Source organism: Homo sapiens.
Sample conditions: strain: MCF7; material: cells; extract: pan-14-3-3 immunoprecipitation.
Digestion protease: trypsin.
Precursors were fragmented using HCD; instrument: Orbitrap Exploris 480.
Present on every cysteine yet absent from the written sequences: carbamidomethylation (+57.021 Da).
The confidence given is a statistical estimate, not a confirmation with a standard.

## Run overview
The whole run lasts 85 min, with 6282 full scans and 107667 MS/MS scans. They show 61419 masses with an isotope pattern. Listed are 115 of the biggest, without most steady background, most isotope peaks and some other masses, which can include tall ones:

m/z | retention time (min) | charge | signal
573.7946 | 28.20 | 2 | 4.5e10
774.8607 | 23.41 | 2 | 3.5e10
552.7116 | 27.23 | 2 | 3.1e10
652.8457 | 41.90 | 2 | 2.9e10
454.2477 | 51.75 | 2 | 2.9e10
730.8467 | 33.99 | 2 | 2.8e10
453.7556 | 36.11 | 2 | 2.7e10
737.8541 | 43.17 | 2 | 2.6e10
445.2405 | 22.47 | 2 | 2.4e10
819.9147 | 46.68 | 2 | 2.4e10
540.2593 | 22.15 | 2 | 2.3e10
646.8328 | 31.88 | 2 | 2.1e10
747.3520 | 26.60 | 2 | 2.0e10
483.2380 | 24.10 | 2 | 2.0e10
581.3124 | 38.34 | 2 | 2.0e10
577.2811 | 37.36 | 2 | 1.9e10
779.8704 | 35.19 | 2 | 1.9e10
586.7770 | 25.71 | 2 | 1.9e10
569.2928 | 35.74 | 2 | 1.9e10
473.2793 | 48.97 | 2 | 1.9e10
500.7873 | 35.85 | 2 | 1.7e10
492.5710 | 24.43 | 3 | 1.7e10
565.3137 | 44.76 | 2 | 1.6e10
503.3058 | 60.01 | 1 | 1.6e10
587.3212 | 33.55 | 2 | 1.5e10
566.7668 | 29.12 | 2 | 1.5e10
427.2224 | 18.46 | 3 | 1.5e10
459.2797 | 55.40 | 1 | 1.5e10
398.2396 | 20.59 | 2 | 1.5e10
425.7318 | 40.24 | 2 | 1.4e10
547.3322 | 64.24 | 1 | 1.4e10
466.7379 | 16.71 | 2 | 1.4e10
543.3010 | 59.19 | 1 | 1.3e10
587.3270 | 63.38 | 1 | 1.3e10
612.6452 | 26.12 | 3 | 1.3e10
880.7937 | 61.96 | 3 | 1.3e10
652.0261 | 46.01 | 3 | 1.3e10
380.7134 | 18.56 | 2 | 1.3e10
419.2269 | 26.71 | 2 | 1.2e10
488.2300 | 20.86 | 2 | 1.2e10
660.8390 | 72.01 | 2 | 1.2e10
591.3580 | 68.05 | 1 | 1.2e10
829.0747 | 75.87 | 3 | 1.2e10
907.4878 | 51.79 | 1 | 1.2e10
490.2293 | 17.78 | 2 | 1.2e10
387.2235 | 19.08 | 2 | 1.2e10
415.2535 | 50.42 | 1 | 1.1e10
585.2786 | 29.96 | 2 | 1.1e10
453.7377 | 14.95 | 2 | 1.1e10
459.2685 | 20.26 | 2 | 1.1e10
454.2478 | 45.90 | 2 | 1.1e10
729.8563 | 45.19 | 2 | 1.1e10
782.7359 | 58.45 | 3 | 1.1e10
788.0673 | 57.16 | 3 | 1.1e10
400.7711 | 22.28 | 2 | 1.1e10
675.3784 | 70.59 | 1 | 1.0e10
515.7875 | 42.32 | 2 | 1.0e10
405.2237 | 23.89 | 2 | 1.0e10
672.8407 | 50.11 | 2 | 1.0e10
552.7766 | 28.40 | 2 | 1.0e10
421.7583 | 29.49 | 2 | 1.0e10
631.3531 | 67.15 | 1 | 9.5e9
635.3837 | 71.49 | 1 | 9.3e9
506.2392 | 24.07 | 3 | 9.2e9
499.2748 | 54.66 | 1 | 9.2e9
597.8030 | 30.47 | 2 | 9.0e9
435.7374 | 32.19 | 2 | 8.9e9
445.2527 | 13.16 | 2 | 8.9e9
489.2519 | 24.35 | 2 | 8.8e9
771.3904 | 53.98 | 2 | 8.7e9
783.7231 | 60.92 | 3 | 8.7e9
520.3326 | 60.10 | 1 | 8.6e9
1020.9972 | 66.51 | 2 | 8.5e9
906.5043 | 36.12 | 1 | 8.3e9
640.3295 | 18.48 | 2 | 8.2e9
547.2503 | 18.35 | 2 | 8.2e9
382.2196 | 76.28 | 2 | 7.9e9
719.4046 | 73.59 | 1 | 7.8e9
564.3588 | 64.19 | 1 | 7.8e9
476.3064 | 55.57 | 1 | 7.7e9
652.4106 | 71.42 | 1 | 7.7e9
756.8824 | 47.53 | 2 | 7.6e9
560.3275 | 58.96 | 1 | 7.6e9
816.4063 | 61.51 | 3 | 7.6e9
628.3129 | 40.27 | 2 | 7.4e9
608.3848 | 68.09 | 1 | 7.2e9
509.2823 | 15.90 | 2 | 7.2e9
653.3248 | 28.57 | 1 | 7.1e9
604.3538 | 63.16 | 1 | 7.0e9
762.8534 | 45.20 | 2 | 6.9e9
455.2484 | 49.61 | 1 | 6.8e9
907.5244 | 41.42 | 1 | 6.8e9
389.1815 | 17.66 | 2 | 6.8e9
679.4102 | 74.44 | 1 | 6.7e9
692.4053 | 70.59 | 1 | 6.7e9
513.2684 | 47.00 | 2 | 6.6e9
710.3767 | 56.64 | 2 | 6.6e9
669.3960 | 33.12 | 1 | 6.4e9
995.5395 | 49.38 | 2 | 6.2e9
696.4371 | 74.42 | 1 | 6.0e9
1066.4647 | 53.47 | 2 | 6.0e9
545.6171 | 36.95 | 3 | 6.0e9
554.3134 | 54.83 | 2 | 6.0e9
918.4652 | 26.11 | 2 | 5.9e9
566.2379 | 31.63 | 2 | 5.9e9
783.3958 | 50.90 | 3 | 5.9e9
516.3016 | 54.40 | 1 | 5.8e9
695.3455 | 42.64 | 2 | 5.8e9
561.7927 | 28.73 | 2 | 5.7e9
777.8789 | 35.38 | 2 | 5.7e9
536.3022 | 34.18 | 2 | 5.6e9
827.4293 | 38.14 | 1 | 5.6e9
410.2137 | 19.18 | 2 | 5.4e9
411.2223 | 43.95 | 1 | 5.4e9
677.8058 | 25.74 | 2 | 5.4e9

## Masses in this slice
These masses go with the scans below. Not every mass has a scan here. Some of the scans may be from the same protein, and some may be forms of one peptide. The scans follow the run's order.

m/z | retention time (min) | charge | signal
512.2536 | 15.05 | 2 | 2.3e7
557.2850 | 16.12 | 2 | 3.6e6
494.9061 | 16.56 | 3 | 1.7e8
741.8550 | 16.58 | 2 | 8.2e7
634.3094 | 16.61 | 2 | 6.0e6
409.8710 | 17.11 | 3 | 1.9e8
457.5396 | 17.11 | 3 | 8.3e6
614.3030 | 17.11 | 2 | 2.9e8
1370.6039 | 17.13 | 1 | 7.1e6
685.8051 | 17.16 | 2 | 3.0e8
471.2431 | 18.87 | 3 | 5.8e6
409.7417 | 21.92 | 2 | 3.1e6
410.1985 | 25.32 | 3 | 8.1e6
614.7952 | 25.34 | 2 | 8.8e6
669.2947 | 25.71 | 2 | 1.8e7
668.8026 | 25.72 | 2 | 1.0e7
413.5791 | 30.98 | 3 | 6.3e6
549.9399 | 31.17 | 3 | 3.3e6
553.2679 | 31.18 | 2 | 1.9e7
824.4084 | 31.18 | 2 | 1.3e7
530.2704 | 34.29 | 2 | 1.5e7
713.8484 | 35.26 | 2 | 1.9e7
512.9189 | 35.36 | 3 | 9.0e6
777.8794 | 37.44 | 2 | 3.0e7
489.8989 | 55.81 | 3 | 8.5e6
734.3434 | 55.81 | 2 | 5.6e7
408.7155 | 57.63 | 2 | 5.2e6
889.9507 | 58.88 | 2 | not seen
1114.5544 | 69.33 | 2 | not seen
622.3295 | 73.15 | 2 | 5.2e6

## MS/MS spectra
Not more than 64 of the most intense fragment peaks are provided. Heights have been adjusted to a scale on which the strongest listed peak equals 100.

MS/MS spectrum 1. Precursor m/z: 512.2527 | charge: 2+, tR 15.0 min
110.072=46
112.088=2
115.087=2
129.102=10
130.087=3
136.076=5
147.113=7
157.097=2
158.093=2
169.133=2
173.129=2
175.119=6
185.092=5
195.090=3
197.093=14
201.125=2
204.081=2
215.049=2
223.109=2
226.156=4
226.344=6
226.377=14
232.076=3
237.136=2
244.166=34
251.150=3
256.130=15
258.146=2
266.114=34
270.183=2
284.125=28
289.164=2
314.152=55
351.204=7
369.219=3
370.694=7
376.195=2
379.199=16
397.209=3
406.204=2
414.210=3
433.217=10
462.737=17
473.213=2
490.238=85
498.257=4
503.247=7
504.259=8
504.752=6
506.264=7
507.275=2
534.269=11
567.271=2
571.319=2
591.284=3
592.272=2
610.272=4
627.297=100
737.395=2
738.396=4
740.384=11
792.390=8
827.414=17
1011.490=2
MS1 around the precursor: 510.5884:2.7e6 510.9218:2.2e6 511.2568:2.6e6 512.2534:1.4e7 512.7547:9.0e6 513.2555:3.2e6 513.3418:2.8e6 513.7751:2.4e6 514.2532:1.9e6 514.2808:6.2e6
ID: (fo)-APSIHGGSGGR (90%)
Source protein: Keratin, type I cytoskeletal 19 (KRT19, P08727) (or a close relative)
Fragment ions: 627.297 is y7; 490.238 is y6; 314.152 is y7(2+); 110.072 is Imm-H; 266.114 is b3-18; 284.125 is b3; 827.414 is y9; 462.737 is y10(2+); 379.199 is b4-18; 256.130 is a3; 197.093 is b2; 534.269 is b5; 740.384 is y8; 433.217 is y5; 503.247 is precursor-18(2+); 370.694 is y8(2+); 175.119 is y1; 185.092 is internal PS; 610.272 is y7-17; 591.284 is b6; 414.210 is y9(2+); 251.150 is internal IH; 195.090 is internal HG; 397.209 is b4; 376.195 is y4; 112.088 is Imm-R-17; 473.213 is y6-17; 158.093 is y1-17; 173.129 is internal SI-28; 157.097 is internal PS-28; 289.164 is y3; 201.125 is internal SI

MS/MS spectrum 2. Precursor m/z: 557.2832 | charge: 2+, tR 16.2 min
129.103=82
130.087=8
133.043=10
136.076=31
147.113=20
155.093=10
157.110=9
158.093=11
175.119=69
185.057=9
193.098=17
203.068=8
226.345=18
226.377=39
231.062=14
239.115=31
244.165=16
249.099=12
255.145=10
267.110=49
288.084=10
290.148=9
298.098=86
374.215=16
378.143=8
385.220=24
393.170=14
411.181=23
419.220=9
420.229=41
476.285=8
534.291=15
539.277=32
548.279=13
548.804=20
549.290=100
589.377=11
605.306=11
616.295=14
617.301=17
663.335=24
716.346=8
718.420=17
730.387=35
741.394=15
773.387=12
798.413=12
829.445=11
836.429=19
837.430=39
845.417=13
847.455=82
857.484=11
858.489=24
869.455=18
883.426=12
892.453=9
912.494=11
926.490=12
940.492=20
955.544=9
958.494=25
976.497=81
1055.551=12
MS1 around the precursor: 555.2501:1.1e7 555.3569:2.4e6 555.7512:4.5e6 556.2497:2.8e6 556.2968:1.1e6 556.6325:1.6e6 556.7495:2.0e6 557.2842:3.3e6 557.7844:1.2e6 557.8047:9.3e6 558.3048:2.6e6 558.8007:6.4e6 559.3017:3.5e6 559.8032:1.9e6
ID: HEEEISTLR (99%)
Source protein: Keratin, type I cytoskeletal 19 (KRT19, P08727) (or a close relative)
Fragment ions: 847.455 is y7; 976.497 is y8; 175.119 is y1; 267.110 is b2; 239.115 is a2; 958.494 is y8-18; 548.279 is precursor-18(2+); 249.099 is b2-18; 158.093 is y1-17; 829.445 is y7-18; 157.110 is y1-18; 378.143 is b3-18; 476.285 is y4

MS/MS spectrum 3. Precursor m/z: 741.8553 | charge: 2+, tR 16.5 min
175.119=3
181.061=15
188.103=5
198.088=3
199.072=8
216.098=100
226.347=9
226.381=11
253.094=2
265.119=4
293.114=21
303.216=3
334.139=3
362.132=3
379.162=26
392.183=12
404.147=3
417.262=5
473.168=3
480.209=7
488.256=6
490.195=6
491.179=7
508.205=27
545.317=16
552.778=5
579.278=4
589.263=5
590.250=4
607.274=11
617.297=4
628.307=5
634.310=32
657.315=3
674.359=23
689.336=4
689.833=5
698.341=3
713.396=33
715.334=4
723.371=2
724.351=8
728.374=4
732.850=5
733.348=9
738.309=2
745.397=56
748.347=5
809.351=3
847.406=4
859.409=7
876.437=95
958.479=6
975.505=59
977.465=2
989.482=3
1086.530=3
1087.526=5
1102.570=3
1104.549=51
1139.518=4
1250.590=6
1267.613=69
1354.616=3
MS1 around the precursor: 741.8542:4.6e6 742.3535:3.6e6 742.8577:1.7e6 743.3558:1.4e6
ID: SQYEVMAEQNRK (99%)
Source protein: Keratin, type I cytoskeletal 19 (KRT19, P08727) (or a close relative)
Fragment ions: 216.098 is b2; 876.437 is y7; 1267.613 is y10; 975.505 is y8; 745.397 is y6; 1104.549 is y9; 634.310 is y10(2+); 508.205 is b4; 379.162 is b3; 674.359 is y5; 293.114 is internal YE; 545.317 is y4; 392.183 is internal YEV; 607.274 is b5; 733.348 is precursor-17(2+); 199.072 is b2-17; 491.179 is b4-17; 859.409 is y7-17; 480.209 is a4; 488.256 is y8(2+); 490.195 is b4-18; 1250.590 is y10-17; 958.479 is y8-17; 417.262 is y3; 689.833 is y11-17(2+); 589.263 is b5-18; 552.778 is y9(2+); 188.103 is a2; 1087.526 is y9-17; 732.850 is precursor-18(2+); 728.374 is y6-17; 579.278 is a5; 590.250 is b5-17; 265.119 is internal YE-28; 689.336 is y11-18(2+); 1086.530 is y9-18; 198.088 is b2-18; 698.341 is y11(2+); 362.132 is b3-17; 303.216 is y2; 809.351 is b7; 738.309 is b6

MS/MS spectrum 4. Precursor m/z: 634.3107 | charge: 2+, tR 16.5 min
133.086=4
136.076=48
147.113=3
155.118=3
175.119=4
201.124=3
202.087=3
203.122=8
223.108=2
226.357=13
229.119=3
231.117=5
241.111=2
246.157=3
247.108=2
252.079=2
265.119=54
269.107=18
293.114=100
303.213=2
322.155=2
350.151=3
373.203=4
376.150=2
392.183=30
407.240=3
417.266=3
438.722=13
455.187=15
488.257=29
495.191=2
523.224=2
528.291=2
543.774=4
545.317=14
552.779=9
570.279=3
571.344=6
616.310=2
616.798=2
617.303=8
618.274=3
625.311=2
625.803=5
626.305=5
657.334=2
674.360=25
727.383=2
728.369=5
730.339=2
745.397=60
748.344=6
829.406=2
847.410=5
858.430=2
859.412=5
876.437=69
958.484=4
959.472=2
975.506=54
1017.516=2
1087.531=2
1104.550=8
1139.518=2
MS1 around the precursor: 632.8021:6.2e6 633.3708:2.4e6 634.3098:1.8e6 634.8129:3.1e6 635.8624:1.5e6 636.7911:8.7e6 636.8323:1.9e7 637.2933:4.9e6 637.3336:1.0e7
Against scan 3, the neutral mass is about 215.09 Da lighter. The peaks in common include that scan's y4, y5, y6, y7, y8, y8(2+), y9 and y9(2+). Moved by the same mass: scan 3's b4 to 293.114 (b2 here), b5 to 392.183 (b3 here), b6 to 523.224 (b4 here).
ID: YEVMAEQNRK (99%)
Source protein: Keratin, type I cytoskeletal 19 (KRT19, P08727) (or a close relative)
Fragment ions: 293.114 is b2; 876.437 is y7; 745.397 is y6; 265.119 is a2; 975.506 is y8; 136.076 is Imm-Y; 392.183 is b3; 488.257 is y8(2+); 674.360 is y5; 545.317 is y4; 438.722 is y7(2+); 552.779 is y9(2+); 1104.550 is y9; 203.122 is internal VM-28; 859.412 is y7-17; 728.369 is y6-17; 626.305 is precursor-17(2+)+i; 625.803 is precursor-17(2+); 231.117 is internal VM; 958.484 is y8-17; 373.203 is y6(2+); 543.774 is y9-18(2+); 201.124 is internal EV-28; 147.113 is y1; 229.119 is internal EV; 657.334 is y5-17; 523.224 is b4; 625.311 is precursor-18(2+); 303.213 is y2; 1087.531 is y9-17; 858.430 is y7-18; 727.383 is y6-18; 528.291 is y4-17

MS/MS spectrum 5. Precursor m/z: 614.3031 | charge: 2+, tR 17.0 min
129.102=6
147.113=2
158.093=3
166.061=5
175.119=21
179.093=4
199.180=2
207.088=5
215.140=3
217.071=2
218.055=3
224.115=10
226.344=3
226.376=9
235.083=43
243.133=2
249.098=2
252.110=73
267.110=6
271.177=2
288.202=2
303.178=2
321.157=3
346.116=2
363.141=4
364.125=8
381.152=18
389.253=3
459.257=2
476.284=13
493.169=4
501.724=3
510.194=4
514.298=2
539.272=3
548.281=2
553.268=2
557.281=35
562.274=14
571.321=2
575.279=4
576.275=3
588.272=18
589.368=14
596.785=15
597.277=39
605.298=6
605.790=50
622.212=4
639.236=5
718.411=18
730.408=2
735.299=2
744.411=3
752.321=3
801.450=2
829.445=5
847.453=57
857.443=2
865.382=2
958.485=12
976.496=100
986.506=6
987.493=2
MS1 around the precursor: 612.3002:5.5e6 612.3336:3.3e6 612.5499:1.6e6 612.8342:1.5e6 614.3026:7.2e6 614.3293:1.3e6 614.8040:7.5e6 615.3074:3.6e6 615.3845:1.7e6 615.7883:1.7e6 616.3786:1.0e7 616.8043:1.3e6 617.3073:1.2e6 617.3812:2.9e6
Compared with scan 2, the neutral mass is about 114.04 Da heavier. The peaks in common include that scan's y1, y4, y7 and y8. Moved by the same mass: scan 2's b2 to 381.152 (b3 here).
ID: NHEEEISTLR (99%)
Source protein: Keratin, type I cytoskeletal 19 (KRT19, P08727) (or a close relative)
Fragment ions: 976.496 is y8; 252.110 is b2; 847.453 is y7; 605.790 is precursor-17(2+); 235.083 is b2-17; 557.281 is y9(2+); 175.119 is y1; 718.411 is y6; 381.152 is b3; 589.368 is y5; 476.284 is y4; 958.485 is y8-18; 224.115 is a2; 364.125 is b3-17; 267.110 is internal HE; 605.298 is precursor-18(2+); 639.236 is b5; 829.445 is y7-18; 510.194 is b4; 493.169 is b4-17; 363.141 is b3-18; 622.212 is b5-17; 389.253 is y3; 752.321 is b6; 158.093 is y1-17; 215.140 is internal TL; 249.098 is internal HE-18; 459.257 is y4-17; 735.299 is b6-17; 548.281 is y9-18(2+); 288.202 is y2; 243.133 is internal EI; 271.177 is y2-17

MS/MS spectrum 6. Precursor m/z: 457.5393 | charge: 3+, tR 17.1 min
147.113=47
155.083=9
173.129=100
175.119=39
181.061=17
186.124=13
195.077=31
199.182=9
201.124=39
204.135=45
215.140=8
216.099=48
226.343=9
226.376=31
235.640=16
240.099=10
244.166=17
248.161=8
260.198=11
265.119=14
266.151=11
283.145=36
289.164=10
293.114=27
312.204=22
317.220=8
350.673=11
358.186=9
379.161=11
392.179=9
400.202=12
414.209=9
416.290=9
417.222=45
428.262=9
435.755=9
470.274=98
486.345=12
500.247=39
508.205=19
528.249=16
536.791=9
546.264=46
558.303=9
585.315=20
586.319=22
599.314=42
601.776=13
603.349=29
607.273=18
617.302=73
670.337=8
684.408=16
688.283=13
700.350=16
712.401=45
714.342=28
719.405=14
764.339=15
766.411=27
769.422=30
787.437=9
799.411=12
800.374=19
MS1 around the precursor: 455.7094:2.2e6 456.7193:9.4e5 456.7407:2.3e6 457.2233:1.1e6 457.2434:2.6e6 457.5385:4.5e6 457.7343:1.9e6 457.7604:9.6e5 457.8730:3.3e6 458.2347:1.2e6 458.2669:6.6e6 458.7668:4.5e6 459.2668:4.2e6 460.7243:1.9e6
Relative to scan 3, this peptide measures about 112.10 Da lighter. Recurring here: that scan's b2, b3, b4 and b5. Shifted by that mass: that scan's y7 to 764.339 (y6 here).
ID: SQYEVM(ox)AEQNR (99%)
Source protein: Keratin, type I cytoskeletal 19 (KRT19, P08727) (or a close relative)
Fragment ions: 617.302 is y5; 216.099 is b2; 546.264 is y4; 417.222 is y3; 175.119 is y1; 508.205 is b4; 607.273 is b5; 528.249 is y4-18; 764.339 is y6; 799.411 is y7-64; 379.161 is b3; 289.164 is y2
Looks chimeric with: RVEDVLGK, 2+, precursor 458.27. Ions: 147.113 is y1; 204.135 is y2; 317.220 is y3; 416.290 is y4; 500.247 is b4; 599.314 is b5; 712.401 is b6; 769.422 is b7

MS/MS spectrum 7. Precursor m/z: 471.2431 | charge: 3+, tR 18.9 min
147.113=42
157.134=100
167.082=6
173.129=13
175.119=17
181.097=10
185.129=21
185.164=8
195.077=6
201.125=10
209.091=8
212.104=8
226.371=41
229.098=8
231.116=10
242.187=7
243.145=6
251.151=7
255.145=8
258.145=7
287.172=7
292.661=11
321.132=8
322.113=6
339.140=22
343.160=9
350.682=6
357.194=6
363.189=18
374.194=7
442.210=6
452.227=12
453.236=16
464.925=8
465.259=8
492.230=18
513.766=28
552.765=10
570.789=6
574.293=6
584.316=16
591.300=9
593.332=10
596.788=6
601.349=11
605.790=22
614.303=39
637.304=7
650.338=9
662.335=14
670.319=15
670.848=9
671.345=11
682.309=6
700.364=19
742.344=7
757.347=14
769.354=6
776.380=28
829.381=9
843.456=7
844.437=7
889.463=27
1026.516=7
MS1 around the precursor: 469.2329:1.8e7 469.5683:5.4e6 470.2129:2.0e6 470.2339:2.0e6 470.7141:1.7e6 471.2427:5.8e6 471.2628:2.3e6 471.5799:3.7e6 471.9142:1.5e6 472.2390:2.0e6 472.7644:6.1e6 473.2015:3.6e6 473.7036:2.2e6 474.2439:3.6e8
ID: ALSNHLNAVESEK (99%)
Source protein: Kinesin light chain 1 (KLC1, Q07866)
Fragment ions: 157.134 is a2; 147.113 is y1; 614.303 is y11(2+); 513.766 is y9(2+); 776.380 is y7; 889.463 is y8; 339.140 is internal SNH; 605.790 is y11-17(2+); 185.129 is b2; 363.189 is y3; 492.230 is y4; 662.335 is y6; 173.129 is internal LS-28; 452.227 is internal LSNH; 671.345 is y12(2+)+i; 201.125 is internal LS; 591.300 is y5; 670.848 is y12(2+); 321.132 is internal SNH-18; 251.151 is internal HL; 258.145 is y2-18; 1026.516 is y9; 570.789 is y10(2+)

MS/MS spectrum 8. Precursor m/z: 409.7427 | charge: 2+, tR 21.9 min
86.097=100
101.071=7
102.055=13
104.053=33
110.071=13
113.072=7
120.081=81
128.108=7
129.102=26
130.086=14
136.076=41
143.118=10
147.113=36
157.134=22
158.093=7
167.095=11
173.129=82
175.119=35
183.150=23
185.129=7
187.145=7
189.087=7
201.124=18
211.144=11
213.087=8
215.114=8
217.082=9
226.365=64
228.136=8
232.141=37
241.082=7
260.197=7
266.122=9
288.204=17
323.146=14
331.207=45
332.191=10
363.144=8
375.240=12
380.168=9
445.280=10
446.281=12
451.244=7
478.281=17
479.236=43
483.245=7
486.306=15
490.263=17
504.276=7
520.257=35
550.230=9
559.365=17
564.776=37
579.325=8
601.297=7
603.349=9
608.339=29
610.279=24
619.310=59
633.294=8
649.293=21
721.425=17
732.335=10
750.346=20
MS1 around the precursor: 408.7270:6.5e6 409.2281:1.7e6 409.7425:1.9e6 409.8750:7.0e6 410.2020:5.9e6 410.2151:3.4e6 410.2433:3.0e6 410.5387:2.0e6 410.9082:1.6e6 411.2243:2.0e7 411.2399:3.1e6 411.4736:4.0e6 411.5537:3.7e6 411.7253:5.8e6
ID: no confident match

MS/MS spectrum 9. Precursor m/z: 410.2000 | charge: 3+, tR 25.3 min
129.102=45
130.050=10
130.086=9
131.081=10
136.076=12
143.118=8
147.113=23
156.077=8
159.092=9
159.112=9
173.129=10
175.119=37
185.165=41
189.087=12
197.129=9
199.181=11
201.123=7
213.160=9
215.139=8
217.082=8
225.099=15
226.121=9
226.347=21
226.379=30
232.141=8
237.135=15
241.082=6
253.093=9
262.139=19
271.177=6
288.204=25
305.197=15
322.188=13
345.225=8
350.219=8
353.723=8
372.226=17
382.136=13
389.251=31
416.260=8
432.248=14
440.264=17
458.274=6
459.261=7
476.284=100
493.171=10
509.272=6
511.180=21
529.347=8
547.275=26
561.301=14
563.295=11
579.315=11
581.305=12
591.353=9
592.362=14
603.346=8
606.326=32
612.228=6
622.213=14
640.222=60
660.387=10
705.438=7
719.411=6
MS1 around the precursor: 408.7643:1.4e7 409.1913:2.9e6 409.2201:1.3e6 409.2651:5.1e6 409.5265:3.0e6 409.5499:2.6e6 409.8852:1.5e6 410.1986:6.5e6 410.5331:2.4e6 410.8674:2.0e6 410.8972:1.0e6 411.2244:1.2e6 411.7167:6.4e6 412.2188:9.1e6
Relative to scan 5, this peptide measures about 0.99 Da heavier. The peaks in common include scan 5's y1, y2, y3 and y4. Moved by the same mass: that scan's b2 to 253.093, b3 to 382.136, b4 to 511.180, b5 to 640.222.
ID: N(deam)HEEEISTLR (99%)
Source protein: Keratin, type I cytoskeletal 19 (KRT19, P08727) (or a close relative)
Fragment ions: 476.284 is y4; 640.222 is b5; 175.119 is y1; 389.251 is y3; 288.204 is y2; 511.180 is b4; 372.226 is y3-17; 225.099 is a2; 622.213 is b5-18; 382.136 is b3; 493.171 is b4-18; 253.093 is b2; 459.261 is y4-17; 271.177 is y2-17; 612.228 is a5; 458.274 is y4-18

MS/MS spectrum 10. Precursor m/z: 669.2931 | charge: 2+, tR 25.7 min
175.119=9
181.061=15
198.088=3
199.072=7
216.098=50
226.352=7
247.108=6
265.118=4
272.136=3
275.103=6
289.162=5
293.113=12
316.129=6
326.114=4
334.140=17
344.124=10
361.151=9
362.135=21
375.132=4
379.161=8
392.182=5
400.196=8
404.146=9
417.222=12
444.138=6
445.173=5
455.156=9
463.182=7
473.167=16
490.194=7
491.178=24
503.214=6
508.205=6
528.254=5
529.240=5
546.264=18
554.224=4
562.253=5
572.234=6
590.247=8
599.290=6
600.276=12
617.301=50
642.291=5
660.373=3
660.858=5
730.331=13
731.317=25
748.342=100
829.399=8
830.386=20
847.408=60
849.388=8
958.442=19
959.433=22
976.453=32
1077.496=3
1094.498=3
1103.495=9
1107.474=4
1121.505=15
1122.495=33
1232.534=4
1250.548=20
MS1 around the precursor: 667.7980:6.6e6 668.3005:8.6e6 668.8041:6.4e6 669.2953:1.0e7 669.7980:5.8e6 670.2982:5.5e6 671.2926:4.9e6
ID: no peptide assigned

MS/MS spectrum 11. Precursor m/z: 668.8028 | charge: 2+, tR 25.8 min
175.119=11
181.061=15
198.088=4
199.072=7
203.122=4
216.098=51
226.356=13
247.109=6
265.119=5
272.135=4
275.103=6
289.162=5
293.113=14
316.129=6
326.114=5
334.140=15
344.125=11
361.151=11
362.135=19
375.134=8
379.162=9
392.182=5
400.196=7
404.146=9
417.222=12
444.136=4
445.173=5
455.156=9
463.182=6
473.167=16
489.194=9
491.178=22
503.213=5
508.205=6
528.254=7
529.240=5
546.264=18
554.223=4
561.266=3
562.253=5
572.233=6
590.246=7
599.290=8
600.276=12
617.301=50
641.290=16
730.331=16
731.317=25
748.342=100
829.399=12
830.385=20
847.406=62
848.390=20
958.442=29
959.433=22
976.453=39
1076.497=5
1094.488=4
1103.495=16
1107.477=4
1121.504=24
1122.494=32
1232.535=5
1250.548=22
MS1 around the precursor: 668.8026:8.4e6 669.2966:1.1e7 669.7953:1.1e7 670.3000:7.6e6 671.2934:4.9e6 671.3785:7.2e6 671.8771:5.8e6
Against scan 6, the neutral mass is about 34.01 Da lighter. The peaks in common include scan 6's b2, b3, y1, y2, y3, y4 and y5.
ID: SQYE(-h2o)VMAEQNR (75%)
Source protein: Keratin, type I cytoskeletal 19 (KRT19, P08727) (or a close relative), if the peptide is right
Fragment ions: 748.342 is y6; 847.406 is y7; 216.098 is b2; 617.301 is y5; 958.442 is y8; 731.317 is y6-17; 1121.504 is y9; 830.385 is y7-17; 362.135 is b3-17; 546.264 is y4; 1103.495 is y9-18; 730.331 is y6-18; 473.167 is b4-17; 829.399 is y7-18; 417.222 is y3; 600.276 is y5-17; 361.151 is b3-18; 175.119 is y1; 379.162 is b3; 599.290 is y5-18; 400.196 is y3-17; 528.254 is y4-18; 199.072 is b2-17; 275.103 is internal YE(-h2o); 247.109 is internal YE(-h2o)-28; 572.233 is b5-17; 529.240 is y4-17; 289.162 is y2; 1232.535 is y10-17; 272.135 is y2-17; 198.088 is b2-18

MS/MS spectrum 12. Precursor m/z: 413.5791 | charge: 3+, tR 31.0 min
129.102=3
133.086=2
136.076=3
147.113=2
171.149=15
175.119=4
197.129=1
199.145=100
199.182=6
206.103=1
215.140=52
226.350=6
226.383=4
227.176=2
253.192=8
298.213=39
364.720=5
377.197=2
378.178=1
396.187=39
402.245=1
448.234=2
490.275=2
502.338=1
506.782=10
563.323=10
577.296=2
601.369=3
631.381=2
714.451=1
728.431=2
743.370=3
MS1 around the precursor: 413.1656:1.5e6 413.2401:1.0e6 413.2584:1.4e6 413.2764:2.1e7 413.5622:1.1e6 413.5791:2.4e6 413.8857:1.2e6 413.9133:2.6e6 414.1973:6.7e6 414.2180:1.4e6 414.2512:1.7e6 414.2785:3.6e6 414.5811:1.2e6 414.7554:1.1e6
ID: ILLRPEDNIR (85%)
Source protein: Protein phosphatase Slingshot homolog 2 (SSH2, Q76I76)
Fragment ions: 563.323 is y9(2+); 506.782 is y8(2+); 199.182 is a2; 175.119 is y1; 743.370 is y6; 227.176 is b2; 402.245 is y3

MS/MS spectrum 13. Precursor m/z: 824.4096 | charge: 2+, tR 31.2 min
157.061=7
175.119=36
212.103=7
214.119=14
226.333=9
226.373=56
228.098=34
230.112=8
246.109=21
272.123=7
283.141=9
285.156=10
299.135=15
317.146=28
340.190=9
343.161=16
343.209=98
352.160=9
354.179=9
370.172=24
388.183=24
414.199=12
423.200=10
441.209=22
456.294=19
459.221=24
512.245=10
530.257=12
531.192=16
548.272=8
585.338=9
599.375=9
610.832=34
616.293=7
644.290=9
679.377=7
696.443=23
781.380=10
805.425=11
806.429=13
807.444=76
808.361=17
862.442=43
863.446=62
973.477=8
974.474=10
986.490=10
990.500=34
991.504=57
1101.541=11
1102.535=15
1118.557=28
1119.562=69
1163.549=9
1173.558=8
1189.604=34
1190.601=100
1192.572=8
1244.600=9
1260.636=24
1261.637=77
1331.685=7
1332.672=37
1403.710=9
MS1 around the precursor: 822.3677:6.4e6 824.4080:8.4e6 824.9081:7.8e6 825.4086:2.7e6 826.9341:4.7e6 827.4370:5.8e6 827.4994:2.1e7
ID: SSAAAAAQQGGYEIPAR (99%)
Source protein: Kinesin light chain 1 (KLC1, Q07866)
Fragment ions: 343.209 is y3; 862.442 is y8; 175.119 is y1; 1189.604 is y11; 228.098 is b3-18; 990.500 is y9; 317.146 is b4; 1118.557 is y10; 1260.636 is y12; 459.221 is b6; 388.183 is b5; 370.172 is b5-18; 441.209 is b6-18; 246.109 is b3; 456.294 is y4; 299.135 is b4-18; 1102.535 is y10-17+i; 214.119 is internal AAA; 530.257 is b7; 1101.541 is y10-17; 805.425 is y7; 512.245 is b7-18; 285.156 is internal AAAA; 585.338 is y5; 340.190 is internal EIP; 230.112 is internal SAA; 973.477 is y9-17; 157.061 is b2-18; 1331.685 is y13; 212.103 is internal SAA-18

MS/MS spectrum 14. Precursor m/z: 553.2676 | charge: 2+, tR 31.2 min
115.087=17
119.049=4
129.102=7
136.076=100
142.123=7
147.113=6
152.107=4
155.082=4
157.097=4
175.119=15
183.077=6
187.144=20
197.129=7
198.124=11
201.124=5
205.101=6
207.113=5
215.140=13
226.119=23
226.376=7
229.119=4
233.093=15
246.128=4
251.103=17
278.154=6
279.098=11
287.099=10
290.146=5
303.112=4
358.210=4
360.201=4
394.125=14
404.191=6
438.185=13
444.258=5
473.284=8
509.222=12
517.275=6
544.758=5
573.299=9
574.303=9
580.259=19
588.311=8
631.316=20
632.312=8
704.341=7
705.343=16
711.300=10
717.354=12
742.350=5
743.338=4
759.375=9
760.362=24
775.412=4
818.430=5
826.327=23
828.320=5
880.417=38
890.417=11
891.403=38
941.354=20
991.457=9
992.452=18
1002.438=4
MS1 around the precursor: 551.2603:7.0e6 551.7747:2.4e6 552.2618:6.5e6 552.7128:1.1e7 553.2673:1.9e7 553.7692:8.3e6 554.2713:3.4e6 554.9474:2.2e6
ID: ITMQ(deam)NLNDR (40%); else LTMQ(deam)NLNDR (40%); else ITMQN(deam)LNDR (20%)
Source protein: Keratin, type I cytoskeletal 19 (KRT19, P08727) (or a close relative)
Fragment ions (best match): 891.403 is y7; 760.362 is y6; 187.144 is a2; 631.316 is y5; 992.452 is y8; 175.119 is y1; 215.140 is b2; 197.129 is b2-18; 404.191 is y3; 517.275 is y4; 544.758 is precursor-17(2+); 742.350 is y6-18; 290.146 is y2; 743.338 is y6-17

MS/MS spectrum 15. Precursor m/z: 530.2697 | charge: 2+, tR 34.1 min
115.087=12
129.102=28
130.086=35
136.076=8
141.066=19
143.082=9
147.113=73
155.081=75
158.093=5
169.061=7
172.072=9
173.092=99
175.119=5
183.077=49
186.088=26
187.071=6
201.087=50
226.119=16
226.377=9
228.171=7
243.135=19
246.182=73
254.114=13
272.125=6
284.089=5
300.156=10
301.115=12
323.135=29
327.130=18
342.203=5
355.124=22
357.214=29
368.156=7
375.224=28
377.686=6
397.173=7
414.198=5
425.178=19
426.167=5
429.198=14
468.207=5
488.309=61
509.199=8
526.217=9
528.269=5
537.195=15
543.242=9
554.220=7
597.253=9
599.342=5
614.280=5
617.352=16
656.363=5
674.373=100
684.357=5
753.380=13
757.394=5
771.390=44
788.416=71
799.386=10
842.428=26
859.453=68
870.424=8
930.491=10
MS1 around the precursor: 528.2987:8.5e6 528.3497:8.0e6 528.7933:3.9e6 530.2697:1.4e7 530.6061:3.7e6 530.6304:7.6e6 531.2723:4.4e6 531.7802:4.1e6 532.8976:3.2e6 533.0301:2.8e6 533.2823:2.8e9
ID: EAANGELEVK (99%)
Source protein: Keratin, type I cytoskeletal 19 (KRT19, P08727) (or a close relative)
Fragment ions: 674.373 is y6; 173.092 is a2; 246.182 is y2; 147.113 is y1; 788.416 is y7; 859.453 is y8; 488.309 is y4; 201.087 is b2; 183.077 is b2-18; 771.390 is y7-17; 130.086 is y1-17; 357.214 is y3-18; 375.224 is y3; 129.102 is y1-18; 186.088 is internal AN; 842.428 is y8-17; 425.178 is b5-18; 243.135 is internal EL; 617.352 is y5; 429.198 is internal GELE; 254.114 is b3-18; 301.115 is internal NGE; 115.087 is internal AA-28; 300.156 is internal GEL; 930.491 is y9; 143.082 is internal AA; 172.072 is internal NG; 554.220 is b6-18; 169.061 is internal GE-18; 228.171 is y2-18; 368.156 is b4-18; 187.071 is internal GE; 272.125 is b3; 414.198 is internal NGEL; 426.167 is b5-17; 599.342 is y5-18; 656.363 is y6-18; 342.203 is internal LEV; 158.093 is internal AN-28

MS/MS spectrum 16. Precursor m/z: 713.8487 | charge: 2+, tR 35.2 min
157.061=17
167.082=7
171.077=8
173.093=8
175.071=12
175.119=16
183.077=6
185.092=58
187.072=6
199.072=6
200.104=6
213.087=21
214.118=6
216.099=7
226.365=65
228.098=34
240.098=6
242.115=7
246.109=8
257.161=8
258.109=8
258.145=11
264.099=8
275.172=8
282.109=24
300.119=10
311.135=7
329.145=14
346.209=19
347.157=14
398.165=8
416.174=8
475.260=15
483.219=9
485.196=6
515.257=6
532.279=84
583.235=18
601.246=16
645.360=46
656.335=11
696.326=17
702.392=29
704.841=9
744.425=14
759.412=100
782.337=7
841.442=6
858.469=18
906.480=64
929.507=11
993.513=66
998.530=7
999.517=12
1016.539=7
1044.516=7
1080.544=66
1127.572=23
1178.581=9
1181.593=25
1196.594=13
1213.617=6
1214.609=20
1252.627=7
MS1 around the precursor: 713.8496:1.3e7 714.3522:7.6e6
ID: SSATSSFGGLGGGSVR (99%)
Source protein: Keratin, type I cytoskeletal 19 (KRT19, P08727) (or a close relative)
Fragment ions: 759.412 is y9; 1080.544 is y12; 993.513 is y11; 906.480 is y10; 228.098 is b3-18; 702.392 is y8; 1181.593 is y13; 157.061 is b2-18; 175.119 is y1; 475.260 is y5; 329.145 is b4-18; 347.157 is b4; 175.071 is b2; 704.841 is precursor-18(2+); 173.093 is internal AT; 257.161 is y2-17; 246.109 is b3; 416.174 is b5-18; 1252.627 is y14; 782.337 is b9; 515.257 is y6-17

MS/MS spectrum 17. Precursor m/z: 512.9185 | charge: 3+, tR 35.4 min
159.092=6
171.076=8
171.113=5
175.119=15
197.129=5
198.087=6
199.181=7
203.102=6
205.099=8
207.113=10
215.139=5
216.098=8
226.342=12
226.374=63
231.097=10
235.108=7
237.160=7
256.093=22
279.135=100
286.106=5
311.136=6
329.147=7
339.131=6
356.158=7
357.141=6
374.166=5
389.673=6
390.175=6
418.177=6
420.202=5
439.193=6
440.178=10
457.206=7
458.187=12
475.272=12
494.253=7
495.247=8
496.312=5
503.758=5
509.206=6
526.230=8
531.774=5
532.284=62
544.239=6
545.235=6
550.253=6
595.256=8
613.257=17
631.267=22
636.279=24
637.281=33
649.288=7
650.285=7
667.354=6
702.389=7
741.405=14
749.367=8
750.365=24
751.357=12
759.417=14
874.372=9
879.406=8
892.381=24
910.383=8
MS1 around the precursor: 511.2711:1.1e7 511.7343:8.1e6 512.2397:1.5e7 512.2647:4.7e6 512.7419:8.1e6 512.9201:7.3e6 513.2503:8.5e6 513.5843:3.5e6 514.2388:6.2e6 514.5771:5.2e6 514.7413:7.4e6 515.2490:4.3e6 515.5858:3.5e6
ID: no peptide assigned

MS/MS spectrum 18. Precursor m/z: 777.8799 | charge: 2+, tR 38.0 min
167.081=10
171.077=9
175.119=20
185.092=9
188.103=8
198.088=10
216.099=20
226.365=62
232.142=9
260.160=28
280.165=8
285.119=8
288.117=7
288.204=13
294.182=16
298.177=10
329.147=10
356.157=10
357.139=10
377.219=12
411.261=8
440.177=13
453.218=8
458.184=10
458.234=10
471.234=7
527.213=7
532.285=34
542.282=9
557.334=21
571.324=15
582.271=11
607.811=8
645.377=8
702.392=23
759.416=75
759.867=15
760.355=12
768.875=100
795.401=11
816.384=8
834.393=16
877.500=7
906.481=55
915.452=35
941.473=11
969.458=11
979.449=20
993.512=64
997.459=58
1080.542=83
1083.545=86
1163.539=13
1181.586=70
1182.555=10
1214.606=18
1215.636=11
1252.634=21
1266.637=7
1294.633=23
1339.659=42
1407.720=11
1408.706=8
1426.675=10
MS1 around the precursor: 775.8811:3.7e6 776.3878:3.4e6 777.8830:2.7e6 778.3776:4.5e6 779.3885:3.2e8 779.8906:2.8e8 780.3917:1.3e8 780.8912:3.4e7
Relative to scan 16, the neutral mass is about 128.06 Da heavier. Shared peaks include that scan's y1, y8, y9, y10, y11, y12, y13 and y14.
ID: QSSATSSFGGLGGGSVR (99%)
Source protein: Keratin, type I cytoskeletal 19 (KRT19, P08727) (or a close relative)
Fragment ions: 768.875 is precursor-18(2+); 1080.542 is y12; 759.416 is y9; 1181.586 is y13; 993.512 is y11; 906.481 is y10; 1339.659 is y15; 532.285 is y6; 702.392 is y8; 1252.634 is y14; 175.119 is y1; 216.099 is b2; 356.157 is b4-18; 198.088 is b2-18; 357.139 is b4-17; 458.234 is y5-17; 458.184 is b5-17; 285.119 is b3-18; 645.377 is y7; 188.103 is a2

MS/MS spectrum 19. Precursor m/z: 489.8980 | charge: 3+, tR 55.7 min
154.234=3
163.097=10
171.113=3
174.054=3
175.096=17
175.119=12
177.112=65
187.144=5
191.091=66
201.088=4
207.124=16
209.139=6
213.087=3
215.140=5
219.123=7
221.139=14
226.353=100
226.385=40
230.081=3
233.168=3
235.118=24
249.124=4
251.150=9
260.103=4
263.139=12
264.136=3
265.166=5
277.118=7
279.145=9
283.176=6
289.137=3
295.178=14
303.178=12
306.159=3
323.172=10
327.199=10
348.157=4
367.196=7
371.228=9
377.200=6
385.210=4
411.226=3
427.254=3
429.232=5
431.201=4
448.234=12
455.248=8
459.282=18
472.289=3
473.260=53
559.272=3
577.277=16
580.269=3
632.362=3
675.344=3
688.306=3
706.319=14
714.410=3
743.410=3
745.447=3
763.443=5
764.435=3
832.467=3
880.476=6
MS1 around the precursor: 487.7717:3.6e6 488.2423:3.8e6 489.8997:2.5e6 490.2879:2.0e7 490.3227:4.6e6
ID: FEAAETLEEAAMR (90%)
Source protein: Kinesin light chain 1 (KLC1, Q07866)
Fragment ions: 577.277 is y5; 706.319 is y6; 448.234 is y4; 175.119 is y1; 277.118 is b2; 377.200 is y3; 249.124 is a2; 348.157 is b3; 688.306 is y6-18; 306.159 is y2

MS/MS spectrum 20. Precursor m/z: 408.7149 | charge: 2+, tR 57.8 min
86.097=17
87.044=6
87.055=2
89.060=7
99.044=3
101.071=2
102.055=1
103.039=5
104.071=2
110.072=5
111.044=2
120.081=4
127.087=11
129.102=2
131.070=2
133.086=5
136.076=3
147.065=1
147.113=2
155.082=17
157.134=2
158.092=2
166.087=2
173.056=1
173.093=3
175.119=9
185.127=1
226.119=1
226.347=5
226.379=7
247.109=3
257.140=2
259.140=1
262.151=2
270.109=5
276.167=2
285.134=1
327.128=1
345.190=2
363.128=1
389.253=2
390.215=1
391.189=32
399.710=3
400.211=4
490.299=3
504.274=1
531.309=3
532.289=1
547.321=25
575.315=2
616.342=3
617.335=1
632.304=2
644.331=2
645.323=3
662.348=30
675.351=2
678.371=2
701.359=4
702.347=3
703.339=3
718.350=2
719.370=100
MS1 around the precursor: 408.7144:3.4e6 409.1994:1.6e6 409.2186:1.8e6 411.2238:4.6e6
ID: PGSAIDTR (99%)
Source protein: Centrosomal protein of 170 kDa (CEP170, Q5SW79)
Fragment ions: 719.370 is y7; 662.348 is y6; 155.082 is b2; 86.097 is Imm-L/I; 127.087 is a2; 175.119 is y1; 701.359 is y7-18; 399.710 is precursor-18(2+); 702.347 is y7-17; 645.323 is y6-17; 157.134 is internal AI-28; 644.331 is y6-18; 276.167 is y2; 575.315 is y5; 158.092 is y1-17; 185.127 is internal AI; 259.140 is y2-17; 504.274 is y4

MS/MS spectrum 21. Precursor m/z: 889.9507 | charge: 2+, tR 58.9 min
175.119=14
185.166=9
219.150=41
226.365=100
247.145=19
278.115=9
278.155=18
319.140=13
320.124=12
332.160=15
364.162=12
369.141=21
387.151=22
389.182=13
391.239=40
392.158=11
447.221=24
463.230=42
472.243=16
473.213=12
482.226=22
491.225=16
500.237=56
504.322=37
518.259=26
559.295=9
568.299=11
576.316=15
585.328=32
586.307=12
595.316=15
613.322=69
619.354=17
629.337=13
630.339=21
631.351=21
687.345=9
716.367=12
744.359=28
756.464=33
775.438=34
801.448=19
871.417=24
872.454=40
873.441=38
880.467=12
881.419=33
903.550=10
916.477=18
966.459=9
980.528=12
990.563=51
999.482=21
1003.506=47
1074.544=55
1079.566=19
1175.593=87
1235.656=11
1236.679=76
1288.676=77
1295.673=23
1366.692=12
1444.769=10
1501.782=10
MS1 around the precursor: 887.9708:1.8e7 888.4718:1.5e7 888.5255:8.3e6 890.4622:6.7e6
ID: GGYGGVLTASDGLLAGNEK (99%)
Source protein: Keratin, type I cytoskeletal 19 (KRT19, P08727) (or a close relative)
Fragment ions: 1175.593 is y12; 1288.676 is y13; 1074.544 is y11; 1003.506 is y10; 463.230 is a6; 518.259 is y5; 447.221 is y4; 631.351 is y6; 801.448 is y8; 916.477 is y9; 491.225 is b6; 586.307 is b7-18; 473.213 is b6-18; 364.162 is a5; 392.158 is b5; 1501.782 is y16; 1444.769 is y15; 687.345 is b8-18; 278.115 is b3

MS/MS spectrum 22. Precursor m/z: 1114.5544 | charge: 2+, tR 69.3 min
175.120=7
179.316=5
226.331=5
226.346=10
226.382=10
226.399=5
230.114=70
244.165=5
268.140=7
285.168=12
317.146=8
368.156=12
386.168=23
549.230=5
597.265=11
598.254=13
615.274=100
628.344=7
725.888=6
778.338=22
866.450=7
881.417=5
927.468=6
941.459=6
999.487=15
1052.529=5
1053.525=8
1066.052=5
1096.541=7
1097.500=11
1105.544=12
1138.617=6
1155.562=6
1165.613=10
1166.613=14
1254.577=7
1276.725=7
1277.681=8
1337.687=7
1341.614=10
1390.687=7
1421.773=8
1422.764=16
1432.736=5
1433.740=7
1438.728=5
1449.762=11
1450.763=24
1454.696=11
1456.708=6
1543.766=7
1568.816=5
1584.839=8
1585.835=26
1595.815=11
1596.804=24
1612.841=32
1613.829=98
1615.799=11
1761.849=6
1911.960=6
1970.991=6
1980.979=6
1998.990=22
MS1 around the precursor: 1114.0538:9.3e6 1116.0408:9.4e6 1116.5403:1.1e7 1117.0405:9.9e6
ID: QTSSTPSSLALTSAS(ph)RIRER (20%); else QTSSTPSSLALTS(ph)ASRIRER (10%)
Too few site-determining ions to place the modification firmly.
Source protein: Centrosomal protein of 170 kDa (CEP170, Q5SW79), if the peptide is right
Fragment ions (best match): 230.114 is b2; 386.168 is b4-18; 1998.990 is y18; 1105.544 is precursor-18(2+); 317.146 is b3; 175.120 is y1; 1911.960 is y17; 1155.562 is y9; 1980.979 is y18-18

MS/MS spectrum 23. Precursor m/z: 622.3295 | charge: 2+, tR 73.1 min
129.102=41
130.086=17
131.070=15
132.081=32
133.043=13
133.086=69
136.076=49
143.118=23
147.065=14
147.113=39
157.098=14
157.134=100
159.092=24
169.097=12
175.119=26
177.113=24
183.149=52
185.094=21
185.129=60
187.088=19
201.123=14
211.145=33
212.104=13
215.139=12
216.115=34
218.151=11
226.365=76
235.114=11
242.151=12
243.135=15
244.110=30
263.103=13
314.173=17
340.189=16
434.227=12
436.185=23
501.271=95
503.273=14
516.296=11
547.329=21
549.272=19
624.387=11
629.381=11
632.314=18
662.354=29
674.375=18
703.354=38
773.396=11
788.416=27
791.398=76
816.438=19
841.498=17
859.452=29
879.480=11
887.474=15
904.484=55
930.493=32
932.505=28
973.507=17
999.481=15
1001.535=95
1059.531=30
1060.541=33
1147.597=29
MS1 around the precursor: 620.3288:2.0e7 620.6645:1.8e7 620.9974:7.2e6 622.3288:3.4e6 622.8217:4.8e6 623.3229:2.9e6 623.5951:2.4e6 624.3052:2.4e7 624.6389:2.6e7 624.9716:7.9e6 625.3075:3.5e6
Relative to scan 15, the neutral mass is about 184.12 Da heavier. Recurring here: scan 15's y1, y6, y7, y8 and y9.
ID: ALEAANGELEVK (99%)
Source protein: Keratin, type I cytoskeletal 19 (KRT19, P08727) (or a close relative)
Fragment ions: 157.134 is a2; 185.129 is b2; 129.102 is y1-18; 147.113 is y1; 1060.541 is y10+i; 930.493 is y9; 1059.531 is y10; 859.452 is y8; 788.416 is y7; 674.375 is y6; 130.086 is y1-17; 314.173 is b3

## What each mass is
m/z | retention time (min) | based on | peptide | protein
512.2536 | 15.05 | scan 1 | (fo)-APSIHGGSGGR | KRT19 (or a close relative)
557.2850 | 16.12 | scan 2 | HEEEISTLR | KRT19 (or a close relative)
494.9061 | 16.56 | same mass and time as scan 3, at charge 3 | SQYEVMAEQNRK | KRT19 (or a close relative)
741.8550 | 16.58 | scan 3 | SQYEVMAEQNRK | KRT19 (or a close relative)
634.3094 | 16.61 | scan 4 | YEVMAEQNRK | KRT19 (or a close relative)
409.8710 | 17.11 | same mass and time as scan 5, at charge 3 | NHEEEISTLR | KRT19 (or a close relative)
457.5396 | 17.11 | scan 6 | SQYEVM(ox)AEQNR | KRT19 (or a close relative)
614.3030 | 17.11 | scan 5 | NHEEEISTLR | KRT19 (or a close relative)
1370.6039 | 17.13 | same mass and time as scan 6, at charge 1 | SQYEVM(ox)AEQNR | KRT19 (or a close relative)
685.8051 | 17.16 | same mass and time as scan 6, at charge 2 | SQYEVM(ox)AEQNR | KRT19 (or a close relative)
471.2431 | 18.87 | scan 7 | ALSNHLNAVESEK | KLC1
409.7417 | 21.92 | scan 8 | unknown | -
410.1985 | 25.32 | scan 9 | N(deam)HEEEISTLR | KRT19 (or a close relative)
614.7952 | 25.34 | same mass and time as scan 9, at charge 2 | N(deam)HEEEISTLR | KRT19 (or a close relative)
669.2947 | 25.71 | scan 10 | unknown | -
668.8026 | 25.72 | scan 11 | SQYE(-h2o)VMAEQNR (uncertain) | KRT19 (or a close relative), if the peptide is right
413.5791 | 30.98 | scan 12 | ILLRPEDNIR | SSH2
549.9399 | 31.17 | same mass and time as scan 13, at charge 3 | SSAAAAAQQGGYEIPAR | KLC1
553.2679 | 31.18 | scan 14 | ITMQ(deam)NLNDR (site uncertain) | KRT19 (or a close relative)
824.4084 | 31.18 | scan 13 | SSAAAAAQQGGYEIPAR | KLC1
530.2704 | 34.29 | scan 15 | EAANGELEVK | KRT19 (or a close relative)
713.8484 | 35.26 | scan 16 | SSATSSFGGLGGGSVR | KRT19 (or a close relative)
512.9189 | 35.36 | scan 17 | unknown | -
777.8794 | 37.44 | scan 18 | QSSATSSFGGLGGGSVR | KRT19 (or a close relative)
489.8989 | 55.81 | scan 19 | FEAAETLEEAAMR | KLC1
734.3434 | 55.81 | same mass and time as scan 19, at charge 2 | FEAAETLEEAAMR | KLC1
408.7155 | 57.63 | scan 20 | PGSAIDTR | CEP170
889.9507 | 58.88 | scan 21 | GGYGGVLTASDGLLAGNEK | KRT19 (or a close relative)
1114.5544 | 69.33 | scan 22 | QTSSTPSSLALTSAS(ph)RIRER (only a guess) | CEP170, if the peptide is right
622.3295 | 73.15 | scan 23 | ALEAANGELEVK | KRT19 (or a close relative)

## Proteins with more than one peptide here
- Scans 1, 2, 3, 4, 5, 6, 9, 14, 15, 16, 18, 21 and 23: 12 peptides of Keratin, type I cytoskeletal 19 (KRT19, P08727). These scans cover residues 8-24, 33-43, 63-90, 100-111, 217-226 and 254-265 of its 400 residues. 1 of the peptides could also come from a close relative. Scan 11 may belong here too.
- Scans 7, 13 and 19: 3 peptides of Kinesin light chain 1 (KLC1, Q07866). These scans cover residues 91-103, 196-212 and 480-492 of its 573 residues.